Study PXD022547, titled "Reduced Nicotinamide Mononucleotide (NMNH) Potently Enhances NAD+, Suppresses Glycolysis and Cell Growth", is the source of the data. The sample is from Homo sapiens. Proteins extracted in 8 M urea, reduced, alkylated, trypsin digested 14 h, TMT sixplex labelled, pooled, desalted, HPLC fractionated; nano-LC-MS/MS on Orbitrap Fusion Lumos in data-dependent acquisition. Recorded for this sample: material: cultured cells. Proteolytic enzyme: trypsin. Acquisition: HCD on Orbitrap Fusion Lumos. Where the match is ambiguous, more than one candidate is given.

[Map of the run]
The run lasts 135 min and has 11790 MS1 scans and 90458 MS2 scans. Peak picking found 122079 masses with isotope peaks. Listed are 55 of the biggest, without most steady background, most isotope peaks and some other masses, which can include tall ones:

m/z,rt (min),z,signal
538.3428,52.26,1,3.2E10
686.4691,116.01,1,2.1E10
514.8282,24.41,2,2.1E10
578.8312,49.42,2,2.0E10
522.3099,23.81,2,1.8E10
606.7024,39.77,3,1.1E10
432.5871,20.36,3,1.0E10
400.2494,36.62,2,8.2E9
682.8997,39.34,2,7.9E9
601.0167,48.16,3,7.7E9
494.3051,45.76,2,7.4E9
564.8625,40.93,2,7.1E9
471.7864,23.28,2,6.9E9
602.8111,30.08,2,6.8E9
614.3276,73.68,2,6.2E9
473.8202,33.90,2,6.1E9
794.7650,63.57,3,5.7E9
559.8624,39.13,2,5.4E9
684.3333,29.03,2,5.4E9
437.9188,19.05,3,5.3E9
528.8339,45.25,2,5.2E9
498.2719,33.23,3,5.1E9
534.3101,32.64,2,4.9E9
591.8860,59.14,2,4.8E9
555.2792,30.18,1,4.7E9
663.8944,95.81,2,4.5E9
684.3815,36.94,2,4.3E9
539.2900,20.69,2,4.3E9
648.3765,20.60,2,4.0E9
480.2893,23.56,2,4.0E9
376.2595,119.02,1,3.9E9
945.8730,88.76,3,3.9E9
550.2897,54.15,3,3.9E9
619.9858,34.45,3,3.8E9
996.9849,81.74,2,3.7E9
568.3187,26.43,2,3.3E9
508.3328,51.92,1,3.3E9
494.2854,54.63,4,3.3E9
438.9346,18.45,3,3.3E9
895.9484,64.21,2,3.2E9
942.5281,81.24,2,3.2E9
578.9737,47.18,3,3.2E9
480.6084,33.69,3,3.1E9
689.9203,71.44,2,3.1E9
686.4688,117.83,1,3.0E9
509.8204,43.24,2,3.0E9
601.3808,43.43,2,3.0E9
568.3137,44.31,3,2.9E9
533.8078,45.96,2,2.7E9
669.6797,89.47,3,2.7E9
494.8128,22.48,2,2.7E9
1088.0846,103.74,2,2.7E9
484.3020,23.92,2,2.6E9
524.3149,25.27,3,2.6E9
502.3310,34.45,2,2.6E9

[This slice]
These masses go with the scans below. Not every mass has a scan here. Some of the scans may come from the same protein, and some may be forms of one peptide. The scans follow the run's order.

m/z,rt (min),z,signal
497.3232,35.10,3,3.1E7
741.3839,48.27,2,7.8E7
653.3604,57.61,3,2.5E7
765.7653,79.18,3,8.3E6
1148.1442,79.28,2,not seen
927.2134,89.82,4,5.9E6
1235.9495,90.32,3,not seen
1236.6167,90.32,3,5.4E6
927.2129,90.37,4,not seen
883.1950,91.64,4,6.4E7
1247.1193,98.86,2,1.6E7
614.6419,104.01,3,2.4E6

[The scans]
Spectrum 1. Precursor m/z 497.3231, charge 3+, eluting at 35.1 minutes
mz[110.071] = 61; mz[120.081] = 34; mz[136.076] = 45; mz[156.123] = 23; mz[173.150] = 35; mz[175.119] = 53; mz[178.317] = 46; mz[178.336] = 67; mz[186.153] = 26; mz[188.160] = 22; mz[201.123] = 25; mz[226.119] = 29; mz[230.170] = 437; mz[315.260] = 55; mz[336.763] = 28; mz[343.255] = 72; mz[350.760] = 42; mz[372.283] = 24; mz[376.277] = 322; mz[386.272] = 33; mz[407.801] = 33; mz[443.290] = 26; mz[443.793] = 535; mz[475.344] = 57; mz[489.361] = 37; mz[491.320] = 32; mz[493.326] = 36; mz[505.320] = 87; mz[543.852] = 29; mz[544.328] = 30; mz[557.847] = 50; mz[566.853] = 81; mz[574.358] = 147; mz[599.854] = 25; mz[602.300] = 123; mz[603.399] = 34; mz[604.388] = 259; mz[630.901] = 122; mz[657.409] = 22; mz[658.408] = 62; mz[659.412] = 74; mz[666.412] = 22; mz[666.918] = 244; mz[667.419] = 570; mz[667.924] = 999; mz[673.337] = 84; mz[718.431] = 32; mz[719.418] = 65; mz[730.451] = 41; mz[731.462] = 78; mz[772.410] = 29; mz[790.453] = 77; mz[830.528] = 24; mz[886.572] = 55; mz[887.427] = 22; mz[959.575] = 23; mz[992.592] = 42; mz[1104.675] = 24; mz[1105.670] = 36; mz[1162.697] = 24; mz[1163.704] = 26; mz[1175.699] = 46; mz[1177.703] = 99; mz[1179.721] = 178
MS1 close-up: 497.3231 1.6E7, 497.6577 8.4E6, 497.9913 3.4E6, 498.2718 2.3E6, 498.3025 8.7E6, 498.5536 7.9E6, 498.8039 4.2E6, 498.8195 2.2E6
Fragment matches:
376.277 → y1 +K(+229.16)
505.320 → y2 +E
604.388 → y3 +V
719.418 → y4 +D
790.453 → y5 +A
574.358 → y6++ +K(+229.16)
343.255 → b1 +(+229.16)-I
350.760 → b2++ +K(+229.16)
886.572 → b4 +AD
443.793 → b4++
493.326 → b5++ +V
557.847 → b6++ +E
315.260 → a1
491.320 → p-H2O+++
544.328 → K(+229.16)AD internal
230.170 → tag ion
Best hit: (+229.16)-IK(+229.16)ADVEK(+229.16), probability 99%
Protein: SWI/SNF-related matrix-associated actin-dependent regulator of chromatin subfamily A member 5 (SMARCA5, O60264)

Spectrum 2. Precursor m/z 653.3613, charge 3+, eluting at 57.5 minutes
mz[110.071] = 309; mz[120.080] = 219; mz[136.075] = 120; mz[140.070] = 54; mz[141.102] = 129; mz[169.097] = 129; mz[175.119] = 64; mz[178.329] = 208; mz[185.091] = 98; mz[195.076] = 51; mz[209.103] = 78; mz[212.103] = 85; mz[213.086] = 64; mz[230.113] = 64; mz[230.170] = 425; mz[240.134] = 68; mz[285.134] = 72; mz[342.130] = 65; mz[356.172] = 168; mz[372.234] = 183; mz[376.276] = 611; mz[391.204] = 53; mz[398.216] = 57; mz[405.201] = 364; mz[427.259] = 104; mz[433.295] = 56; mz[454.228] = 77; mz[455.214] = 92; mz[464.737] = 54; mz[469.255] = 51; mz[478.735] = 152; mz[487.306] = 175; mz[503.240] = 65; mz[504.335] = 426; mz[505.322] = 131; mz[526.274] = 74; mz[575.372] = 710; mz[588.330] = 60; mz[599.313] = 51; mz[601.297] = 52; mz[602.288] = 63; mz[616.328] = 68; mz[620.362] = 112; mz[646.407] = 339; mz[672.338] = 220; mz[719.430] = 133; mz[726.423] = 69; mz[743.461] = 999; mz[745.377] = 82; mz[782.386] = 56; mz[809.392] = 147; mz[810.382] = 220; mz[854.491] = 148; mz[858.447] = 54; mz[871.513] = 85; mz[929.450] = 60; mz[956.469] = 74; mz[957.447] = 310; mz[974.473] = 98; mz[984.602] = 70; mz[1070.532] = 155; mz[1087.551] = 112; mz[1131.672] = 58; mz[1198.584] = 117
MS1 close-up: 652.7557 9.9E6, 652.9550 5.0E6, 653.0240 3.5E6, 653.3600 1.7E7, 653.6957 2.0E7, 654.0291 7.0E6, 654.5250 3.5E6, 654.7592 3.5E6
Fragment matches:
376.276 → y1 +K(+229.16)
504.335 → y2 +Q
575.372 → y3 +A
646.407 → y4 +A
743.461 → y5 +P
372.234 → y5++
871.513 → y6 +Q
984.602 → y7 +I
1131.672 → y8 +F
230.113 → b2 +QT
974.473 → b8
1087.551 → b9 +I
487.306 → y2-NH3
854.491 → y6-NH3
212.103 → b2-H2O
213.086 → b2-NH3
342.130 → b3-NH3
454.228 → b4-H2O
455.214 → b4-NH3
601.297 → b5-H2O
602.288 → b5-NH3
672.338 → b6-H2O
809.392 → b7-H2O
810.382 → b7-NH3
405.201 → b7-H2O++
956.469 → b8-H2O
957.447 → b8-NH3
478.735 → b8-H2O++
1070.532 → b9-NH3
1198.584 → b10-NH3
141.102 → PA-CO internal
169.097 → PA internal
209.103 → AH internal
240.134 → PAA internal
285.134 → HF internal
356.172 → FAH internal
398.216 → HFI internal
469.255 → LFAH internal
503.240 → FAHF internal
526.274 → HFIQ internal
110.071 → immonium H
120.080 → immonium F
230.170 → tag ion
Best hit: QTELFAHFIQPAAQK(+229.16), probability 99%
Protein: SWI/SNF-related matrix-associated actin-dependent regulator of chromatin subfamily A member 5 (SMARCA5, O60264)

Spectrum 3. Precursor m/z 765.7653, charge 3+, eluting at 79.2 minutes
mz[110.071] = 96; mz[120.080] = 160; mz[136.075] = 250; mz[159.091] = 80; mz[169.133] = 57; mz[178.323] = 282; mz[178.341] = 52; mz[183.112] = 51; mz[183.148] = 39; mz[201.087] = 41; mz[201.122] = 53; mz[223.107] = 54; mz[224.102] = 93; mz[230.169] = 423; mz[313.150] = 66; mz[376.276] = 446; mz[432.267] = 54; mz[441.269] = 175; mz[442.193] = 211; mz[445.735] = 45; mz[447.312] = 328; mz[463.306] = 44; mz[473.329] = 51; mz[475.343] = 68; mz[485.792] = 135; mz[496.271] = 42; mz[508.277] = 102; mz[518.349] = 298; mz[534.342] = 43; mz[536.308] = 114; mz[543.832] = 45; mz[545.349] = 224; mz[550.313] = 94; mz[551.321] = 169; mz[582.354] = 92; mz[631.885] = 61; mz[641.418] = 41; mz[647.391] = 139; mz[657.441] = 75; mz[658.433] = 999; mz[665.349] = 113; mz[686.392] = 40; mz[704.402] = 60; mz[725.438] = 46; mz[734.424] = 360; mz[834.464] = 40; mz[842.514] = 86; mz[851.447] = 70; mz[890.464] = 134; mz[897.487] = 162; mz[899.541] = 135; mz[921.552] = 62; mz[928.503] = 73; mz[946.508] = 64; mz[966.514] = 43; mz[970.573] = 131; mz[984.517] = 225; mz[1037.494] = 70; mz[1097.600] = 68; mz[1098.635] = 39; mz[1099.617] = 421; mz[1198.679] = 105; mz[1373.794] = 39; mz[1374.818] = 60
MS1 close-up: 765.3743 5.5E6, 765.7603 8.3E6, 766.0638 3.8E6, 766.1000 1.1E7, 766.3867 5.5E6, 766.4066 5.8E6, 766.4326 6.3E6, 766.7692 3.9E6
Fragment matches:
376.276 → y1 +K(+229.16)
447.312 → y2 +A
518.349 → y3 +A
647.391 → y4 +E
734.424 → y5 +S
897.487 → y6 +Y
984.517 → y7 +S
1097.600 → y8 +L
432.267 → b2 +(+229.16)-TT
545.349 → b3 +L
658.433 → b4 +L
842.514 → b6 +PS
899.541 → b7 +G
970.573 → b8 +A
1099.617 → b9 +E
1198.679 → b10 +V
966.514 → y7-H2O
183.112 → LS-H2O internal
201.087 → AE internal
201.122 → LS internal
313.150 → PSGA internal
442.193 → PSGAE internal
136.075 → immonium Y
230.169 → tag ion
Best hit: (+229.16)-TTLLPSGAEVLSYSEAAK(+229.16), probability 99%
Protein: Metalloreductase STEAP4 (STEAP4, Q687X5)

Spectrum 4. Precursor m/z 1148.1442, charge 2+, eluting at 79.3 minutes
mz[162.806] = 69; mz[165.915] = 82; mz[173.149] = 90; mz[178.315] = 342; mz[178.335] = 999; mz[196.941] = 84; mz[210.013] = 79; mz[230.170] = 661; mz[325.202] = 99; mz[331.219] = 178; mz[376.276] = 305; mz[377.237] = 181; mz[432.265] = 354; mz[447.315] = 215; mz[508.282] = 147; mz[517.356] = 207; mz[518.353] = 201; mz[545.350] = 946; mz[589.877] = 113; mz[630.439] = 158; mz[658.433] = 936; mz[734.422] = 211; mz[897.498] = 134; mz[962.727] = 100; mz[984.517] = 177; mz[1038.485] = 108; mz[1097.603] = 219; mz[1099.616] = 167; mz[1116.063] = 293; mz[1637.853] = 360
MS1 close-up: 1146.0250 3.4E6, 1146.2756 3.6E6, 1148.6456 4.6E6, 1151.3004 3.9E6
The same neutral mass as scan 3, in a different charge state and at about the same time. The peaks in common include scan 3's b9, y1, y2, y3, y5, y6, y7 and y8.
Fragment matches:
376.276 → y1 +K(+229.16)
447.315 → y2 +A
518.353 → y3 +A
734.422 → y5 +SE
897.498 → y6 +Y
984.517 → y7 +S
1097.603 → y8 +L
1637.853 → y14
331.219 → b1 +(+229.16)-T
432.265 → b2 +T
545.350 → b3 +L
658.433 → b4 +L
1099.616 → b9
517.356 → a3
630.439 → a4
230.170 → tag ion
Best hit: (+229.16)-TTLLPSGAEVLSYSEAAK(+229.16), probability 99%
Protein: Metalloreductase STEAP4 (STEAP4, Q687X5)

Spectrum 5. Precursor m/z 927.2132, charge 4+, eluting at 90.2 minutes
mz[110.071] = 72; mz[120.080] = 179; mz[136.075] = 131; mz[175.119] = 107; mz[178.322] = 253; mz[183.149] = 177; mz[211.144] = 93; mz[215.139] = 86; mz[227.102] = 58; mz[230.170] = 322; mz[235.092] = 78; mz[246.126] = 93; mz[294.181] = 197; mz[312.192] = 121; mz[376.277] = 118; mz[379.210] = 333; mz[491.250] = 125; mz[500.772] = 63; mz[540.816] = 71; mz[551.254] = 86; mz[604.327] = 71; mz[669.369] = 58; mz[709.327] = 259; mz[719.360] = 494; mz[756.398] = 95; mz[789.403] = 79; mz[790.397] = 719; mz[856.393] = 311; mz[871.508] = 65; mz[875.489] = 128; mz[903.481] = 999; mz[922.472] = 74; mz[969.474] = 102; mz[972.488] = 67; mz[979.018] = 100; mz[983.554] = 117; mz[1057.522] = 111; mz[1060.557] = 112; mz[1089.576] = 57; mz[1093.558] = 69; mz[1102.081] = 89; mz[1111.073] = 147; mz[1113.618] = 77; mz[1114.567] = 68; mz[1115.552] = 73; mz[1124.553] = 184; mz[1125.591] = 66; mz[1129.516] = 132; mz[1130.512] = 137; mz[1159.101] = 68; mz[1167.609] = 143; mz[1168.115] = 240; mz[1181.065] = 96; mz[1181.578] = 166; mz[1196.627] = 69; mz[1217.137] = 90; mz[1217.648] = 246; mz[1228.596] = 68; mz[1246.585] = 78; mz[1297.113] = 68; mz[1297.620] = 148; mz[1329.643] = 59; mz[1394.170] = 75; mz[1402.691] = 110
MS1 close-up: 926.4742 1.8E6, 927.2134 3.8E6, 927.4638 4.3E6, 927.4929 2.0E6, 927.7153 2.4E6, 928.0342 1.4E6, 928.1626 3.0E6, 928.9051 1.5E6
Fragment matches:
175.119 → y1 +R
379.210 → y3 +FG
551.254 → y5 +GD
709.327 → y7 +GT
856.393 → y8 +F
969.474 → y9 +I
1129.516 → y10 +C(+57.02)
1228.596 → y11 +V
1329.643 → y12 +T
972.488 → y15++ +K(+229.16)QE
1181.065 → y19++
1246.585 → y20++ +M
1297.113 → y21++ +T
491.250 → b2 +(+229.16)-TC(+57.02)
604.327 → b3 +I
719.360 → b4 +D
790.397 → b5 +A
903.481 → b6 +L
1113.618 → b8 +PL
1060.557 → b15++
1115.552 → y18-NH3++
875.489 → a6
183.149 → LP-CO internal
211.144 → LP internal
215.139 → LT internal
294.181 → PLT-H2O internal
312.192 → PLT internal
120.080 → immonium F
230.170 → tag ion
1130.512 → y10 isotope
1297.620 → y21++ isotope
Best hit: (+229.16)-TC(+57.02)IDALPLTMNSSEK(+229.16)QETVC(+57.02)IFGTGDFGR, probability 99%
Protein: Metalloreductase STEAP4 (STEAP4, Q687X5)

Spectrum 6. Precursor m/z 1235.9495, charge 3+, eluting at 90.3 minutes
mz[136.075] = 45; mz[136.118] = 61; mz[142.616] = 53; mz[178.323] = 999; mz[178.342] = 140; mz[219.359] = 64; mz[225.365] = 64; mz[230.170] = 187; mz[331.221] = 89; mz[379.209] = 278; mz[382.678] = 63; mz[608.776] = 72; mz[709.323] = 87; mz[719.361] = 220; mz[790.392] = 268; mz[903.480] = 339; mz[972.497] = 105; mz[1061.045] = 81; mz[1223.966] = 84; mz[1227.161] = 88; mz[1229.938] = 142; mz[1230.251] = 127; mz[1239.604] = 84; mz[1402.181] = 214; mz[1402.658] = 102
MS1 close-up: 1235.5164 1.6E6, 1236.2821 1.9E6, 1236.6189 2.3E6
Same neutral mass as scan 5, in a different charge state and at about the same time. Recurring here: scan 5's b4, b5, b6, y3, y7 and y15++.
Fragment matches:
379.209 → y3 +FGR
709.323 → y7
972.497 → y15++
1402.181 → y23++
331.221 → b1 +(+229.16)-T
719.361 → b4 +C(+57.02)ID
790.392 → b5 +A
903.480 → b6 +L
1229.938 → p-H2O+++
230.170 → tag ion
Best hit: (+229.16)-TC(+57.02)IDALPLTMNSSEK(+229.16)QETVC(+57.02)IFGTGDFGR, probability 90%
Protein: Metalloreductase STEAP4 (STEAP4, Q687X5)

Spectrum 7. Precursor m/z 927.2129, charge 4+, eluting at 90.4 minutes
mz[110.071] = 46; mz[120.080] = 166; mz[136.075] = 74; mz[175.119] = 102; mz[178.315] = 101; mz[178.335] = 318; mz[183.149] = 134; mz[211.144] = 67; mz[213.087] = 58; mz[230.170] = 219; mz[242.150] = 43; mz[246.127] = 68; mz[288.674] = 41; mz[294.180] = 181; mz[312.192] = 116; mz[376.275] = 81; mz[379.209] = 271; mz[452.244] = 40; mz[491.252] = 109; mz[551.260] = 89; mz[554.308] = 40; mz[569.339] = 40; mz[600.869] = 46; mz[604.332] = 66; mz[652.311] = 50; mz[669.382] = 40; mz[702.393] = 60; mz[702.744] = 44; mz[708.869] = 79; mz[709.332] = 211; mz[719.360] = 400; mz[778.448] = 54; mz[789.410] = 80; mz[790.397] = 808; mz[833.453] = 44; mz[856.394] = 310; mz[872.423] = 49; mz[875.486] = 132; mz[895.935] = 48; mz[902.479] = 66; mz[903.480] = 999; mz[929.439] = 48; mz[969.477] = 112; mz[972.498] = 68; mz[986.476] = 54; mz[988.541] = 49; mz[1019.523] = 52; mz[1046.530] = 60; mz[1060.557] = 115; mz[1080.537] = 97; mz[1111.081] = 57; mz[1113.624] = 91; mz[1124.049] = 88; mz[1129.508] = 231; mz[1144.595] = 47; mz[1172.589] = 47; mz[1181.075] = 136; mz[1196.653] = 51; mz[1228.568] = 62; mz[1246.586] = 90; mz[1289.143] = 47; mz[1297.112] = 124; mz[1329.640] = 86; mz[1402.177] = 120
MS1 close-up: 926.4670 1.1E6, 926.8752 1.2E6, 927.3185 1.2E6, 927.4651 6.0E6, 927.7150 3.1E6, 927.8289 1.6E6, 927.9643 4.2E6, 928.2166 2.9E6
The same precursor as scan 5 and at about the same time. Shared peaks include that scan's y8, y9, y10, y12, y15++, y19++, y20++ and y21++.
Fragment matches:
175.119 → y1 +R
379.209 → y3 +FG
551.260 → y5 +GD
652.311 → y6 +T
709.332 → y7 +G
856.394 → y8 +F
969.477 → y9 +I
1129.508 → y10 +C(+57.02)
1228.568 → y11 +V
1329.640 → y12 +T
972.498 → y15++ +K(+229.16)QE
1080.537 → y17++ +SE
1124.049 → y18++ +S
1181.075 → y19++ +N
1246.586 → y20++ +M
1297.112 → y21++ +T
1402.177 → y23++ +PL
491.252 → b2 +(+229.16)-TC(+57.02)
604.332 → b3 +I
719.360 → b4 +D
790.397 → b5 +A
903.480 → b6 +L
1113.624 → b8 +PL
1060.557 → b15++
1196.653 → b9-H2O
875.486 → a6
183.149 → LP-CO internal
211.144 → LP internal
294.180 → PLT-H2O internal
312.192 → PLT internal
702.393 → SEK(+229.16)Q internal
120.080 → immonium F
230.170 → tag ion
Best hit: (+229.16)-TC(+57.02)IDALPLTMNSSEK(+229.16)QETVC(+57.02)IFGTGDFGR, probability 99%
Protein: Metalloreductase STEAP4 (STEAP4, Q687X5)

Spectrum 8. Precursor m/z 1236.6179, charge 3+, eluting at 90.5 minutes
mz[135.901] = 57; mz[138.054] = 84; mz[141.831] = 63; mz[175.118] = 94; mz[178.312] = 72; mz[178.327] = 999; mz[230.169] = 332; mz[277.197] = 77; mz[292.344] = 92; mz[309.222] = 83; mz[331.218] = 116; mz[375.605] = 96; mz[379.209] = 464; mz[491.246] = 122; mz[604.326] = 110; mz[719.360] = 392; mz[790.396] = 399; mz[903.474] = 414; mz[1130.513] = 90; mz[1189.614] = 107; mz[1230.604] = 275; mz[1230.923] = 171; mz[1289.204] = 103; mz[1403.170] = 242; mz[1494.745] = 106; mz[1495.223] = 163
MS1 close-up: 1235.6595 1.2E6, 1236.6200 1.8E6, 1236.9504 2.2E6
Fragment matches:
175.118 → y1 +R
379.209 → y3 +FG
331.218 → b1 +(+229.16)-T
491.246 → b2 +C(+57.02)
604.326 → b3 +I
719.360 → b4 +D
790.396 → b5 +A
903.474 → b6 +L
230.169 → tag ion
Best hit: (+229.16)-TC(+57.02)IDALPLTMNSSEK(+229.16)QETVC(+57.02)IFGTGDFGR picked at isotope +2, probability 90%
Protein: Metalloreductase STEAP4 (STEAP4, Q687X5)

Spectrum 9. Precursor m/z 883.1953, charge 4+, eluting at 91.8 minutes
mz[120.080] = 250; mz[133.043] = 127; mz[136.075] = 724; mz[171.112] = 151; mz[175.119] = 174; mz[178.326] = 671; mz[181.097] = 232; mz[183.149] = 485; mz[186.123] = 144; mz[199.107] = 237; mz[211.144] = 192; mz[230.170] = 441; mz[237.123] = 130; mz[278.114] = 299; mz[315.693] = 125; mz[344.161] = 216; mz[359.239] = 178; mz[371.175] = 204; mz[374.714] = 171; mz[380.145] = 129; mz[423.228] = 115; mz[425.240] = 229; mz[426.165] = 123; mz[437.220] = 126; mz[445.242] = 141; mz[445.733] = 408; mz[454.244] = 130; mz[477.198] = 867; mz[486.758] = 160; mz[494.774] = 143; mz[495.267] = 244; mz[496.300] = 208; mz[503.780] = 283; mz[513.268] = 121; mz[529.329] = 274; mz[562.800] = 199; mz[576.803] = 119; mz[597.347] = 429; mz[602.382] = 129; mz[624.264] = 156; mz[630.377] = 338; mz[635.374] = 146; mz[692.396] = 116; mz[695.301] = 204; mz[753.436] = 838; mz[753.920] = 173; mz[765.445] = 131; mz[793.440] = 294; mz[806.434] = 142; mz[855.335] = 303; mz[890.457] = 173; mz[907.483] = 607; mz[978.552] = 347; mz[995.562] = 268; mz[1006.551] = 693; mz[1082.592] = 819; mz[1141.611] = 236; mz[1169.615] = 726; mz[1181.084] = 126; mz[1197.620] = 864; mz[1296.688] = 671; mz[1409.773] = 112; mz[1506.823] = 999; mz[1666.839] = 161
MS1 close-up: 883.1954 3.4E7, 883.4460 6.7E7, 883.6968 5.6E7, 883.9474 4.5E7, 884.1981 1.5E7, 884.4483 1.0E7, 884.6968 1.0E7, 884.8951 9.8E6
Fragment matches: no assignments
Best hit: no reliable match

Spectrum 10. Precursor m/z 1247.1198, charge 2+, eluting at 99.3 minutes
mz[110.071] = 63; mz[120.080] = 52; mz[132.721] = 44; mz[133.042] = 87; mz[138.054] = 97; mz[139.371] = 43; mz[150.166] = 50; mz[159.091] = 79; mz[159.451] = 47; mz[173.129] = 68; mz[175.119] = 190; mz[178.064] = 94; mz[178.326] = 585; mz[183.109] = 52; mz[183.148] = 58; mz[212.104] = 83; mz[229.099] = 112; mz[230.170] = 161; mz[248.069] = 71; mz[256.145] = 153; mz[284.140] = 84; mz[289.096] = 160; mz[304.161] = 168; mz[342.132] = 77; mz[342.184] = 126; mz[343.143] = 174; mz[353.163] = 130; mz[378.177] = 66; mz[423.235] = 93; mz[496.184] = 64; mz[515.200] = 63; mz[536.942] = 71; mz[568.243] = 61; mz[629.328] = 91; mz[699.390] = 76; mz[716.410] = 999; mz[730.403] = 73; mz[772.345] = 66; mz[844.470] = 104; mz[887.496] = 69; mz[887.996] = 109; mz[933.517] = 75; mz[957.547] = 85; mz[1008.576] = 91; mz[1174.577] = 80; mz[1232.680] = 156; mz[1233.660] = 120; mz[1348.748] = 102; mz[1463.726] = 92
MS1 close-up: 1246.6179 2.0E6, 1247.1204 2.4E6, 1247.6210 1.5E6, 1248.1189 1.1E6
Fragment matches: no assignments
Best hit: none found

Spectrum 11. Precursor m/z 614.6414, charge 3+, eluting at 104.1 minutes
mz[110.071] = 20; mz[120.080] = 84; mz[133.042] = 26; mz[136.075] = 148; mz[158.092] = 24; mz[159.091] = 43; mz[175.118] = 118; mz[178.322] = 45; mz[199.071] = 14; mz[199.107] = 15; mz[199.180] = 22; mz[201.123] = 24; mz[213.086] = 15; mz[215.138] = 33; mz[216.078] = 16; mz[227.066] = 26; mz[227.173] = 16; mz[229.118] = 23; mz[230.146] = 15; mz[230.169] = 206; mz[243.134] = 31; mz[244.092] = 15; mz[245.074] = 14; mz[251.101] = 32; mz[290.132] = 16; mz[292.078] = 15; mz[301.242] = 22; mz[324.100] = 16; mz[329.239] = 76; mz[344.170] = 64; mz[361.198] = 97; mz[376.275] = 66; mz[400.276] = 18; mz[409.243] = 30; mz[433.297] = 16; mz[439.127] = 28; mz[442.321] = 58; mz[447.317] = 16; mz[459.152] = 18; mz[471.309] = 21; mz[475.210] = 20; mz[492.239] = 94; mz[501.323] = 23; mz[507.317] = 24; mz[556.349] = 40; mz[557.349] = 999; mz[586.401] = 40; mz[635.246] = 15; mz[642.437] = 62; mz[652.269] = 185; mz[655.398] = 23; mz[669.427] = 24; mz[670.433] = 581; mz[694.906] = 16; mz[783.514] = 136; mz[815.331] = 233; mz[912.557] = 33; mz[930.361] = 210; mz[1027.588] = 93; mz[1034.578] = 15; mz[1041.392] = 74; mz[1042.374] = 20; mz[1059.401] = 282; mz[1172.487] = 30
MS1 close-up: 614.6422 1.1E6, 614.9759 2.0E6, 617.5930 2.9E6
Fragment matches:
175.118 → y1 +R
361.198 → y2 +W
492.239 → y3 +M
652.269 → y4 +C(+57.02)
815.331 → y5 +Y
930.361 → y6 +D
1059.401 → y7 +E
1172.487 → y8 +L
329.239 → b1 +(+229.16)-V
442.321 → b2 +L
557.349 → b3 +D
670.433 → b4 +I
783.514 → b5 +L
912.557 → b6 +E
1027.588 → b7 +D
158.092 → y1-NH3
344.170 → y2-NH3
475.210 → y3-NH3
635.246 → y4-NH3
1041.392 → y7-H2O
1042.374 → y7-NH3
301.242 → a1
642.437 → a4
201.123 → LD-CO internal
215.138 → LE-CO internal
229.118 → LD internal
243.134 → LE internal
292.078 → C(+57.02)M internal
324.100 → YC(+57.02) internal
439.127 → DYC(+57.02) internal
133.042 → immonium C(cam)
136.075 → immonium Y
159.091 → immonium W
230.169 → tag ion
Best hit: (+229.16)-VLDILEDYC(+57.02)MWR, probability 99%
Protein: SWI/SNF-related matrix-associated actin-dependent regulator of chromatin subfamily A member 5 (SMARCA5, O60264)

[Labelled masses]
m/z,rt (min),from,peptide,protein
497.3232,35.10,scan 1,(+229.16)-IK(+229.16)ADVEK(+229.16),SMARCA5
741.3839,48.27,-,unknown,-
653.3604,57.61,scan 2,QTELFAHFIQPAAQK(+229.16),SMARCA5
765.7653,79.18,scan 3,(+229.16)-TTLLPSGAEVLSYSEAAK(+229.16),STEAP4
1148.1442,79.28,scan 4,(+229.16)-TTLLPSGAEVLSYSEAAK(+229.16),STEAP4
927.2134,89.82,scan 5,(+229.16)-TC(+57.02)IDALPLTMNSSEK(+229.16)QETVC(+57.02)IFGTGDFGR,STEAP4
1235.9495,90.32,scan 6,(+229.16)-TC(+57.02)IDALPLTMNSSEK(+229.16)QETVC(+57.02)IFGTGDFGR,STEAP4
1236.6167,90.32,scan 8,(+229.16)-TC(+57.02)IDALPLTMNSSEK(+229.16)QETVC(+57.02)IFGTGDFGR picked at isotope +2,STEAP4
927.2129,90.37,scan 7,(+229.16)-TC(+57.02)IDALPLTMNSSEK(+229.16)QETVC(+57.02)IFGTGDFGR,STEAP4
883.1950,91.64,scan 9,unknown,-
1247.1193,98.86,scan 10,unknown,-
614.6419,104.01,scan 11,(+229.16)-VLDILEDYC(+57.02)MWR,SMARCA5

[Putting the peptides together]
- Scans 1, 2 and 11: 3 peptides of SWI/SNF-related matrix-associated actin-dependent regulator of chromatin subfamily A member 5 (SMARCA5, O60264). These scans cover residues 98-112, 396-402 and 511-522 of its 1052 residues.
- Scans 3, 4, 5, 6, 7 and 8: 2 peptides of Metalloreductase STEAP4 (STEAP4, Q687X5). These scans cover residues 4-32 and 55-72 of its 459 residues.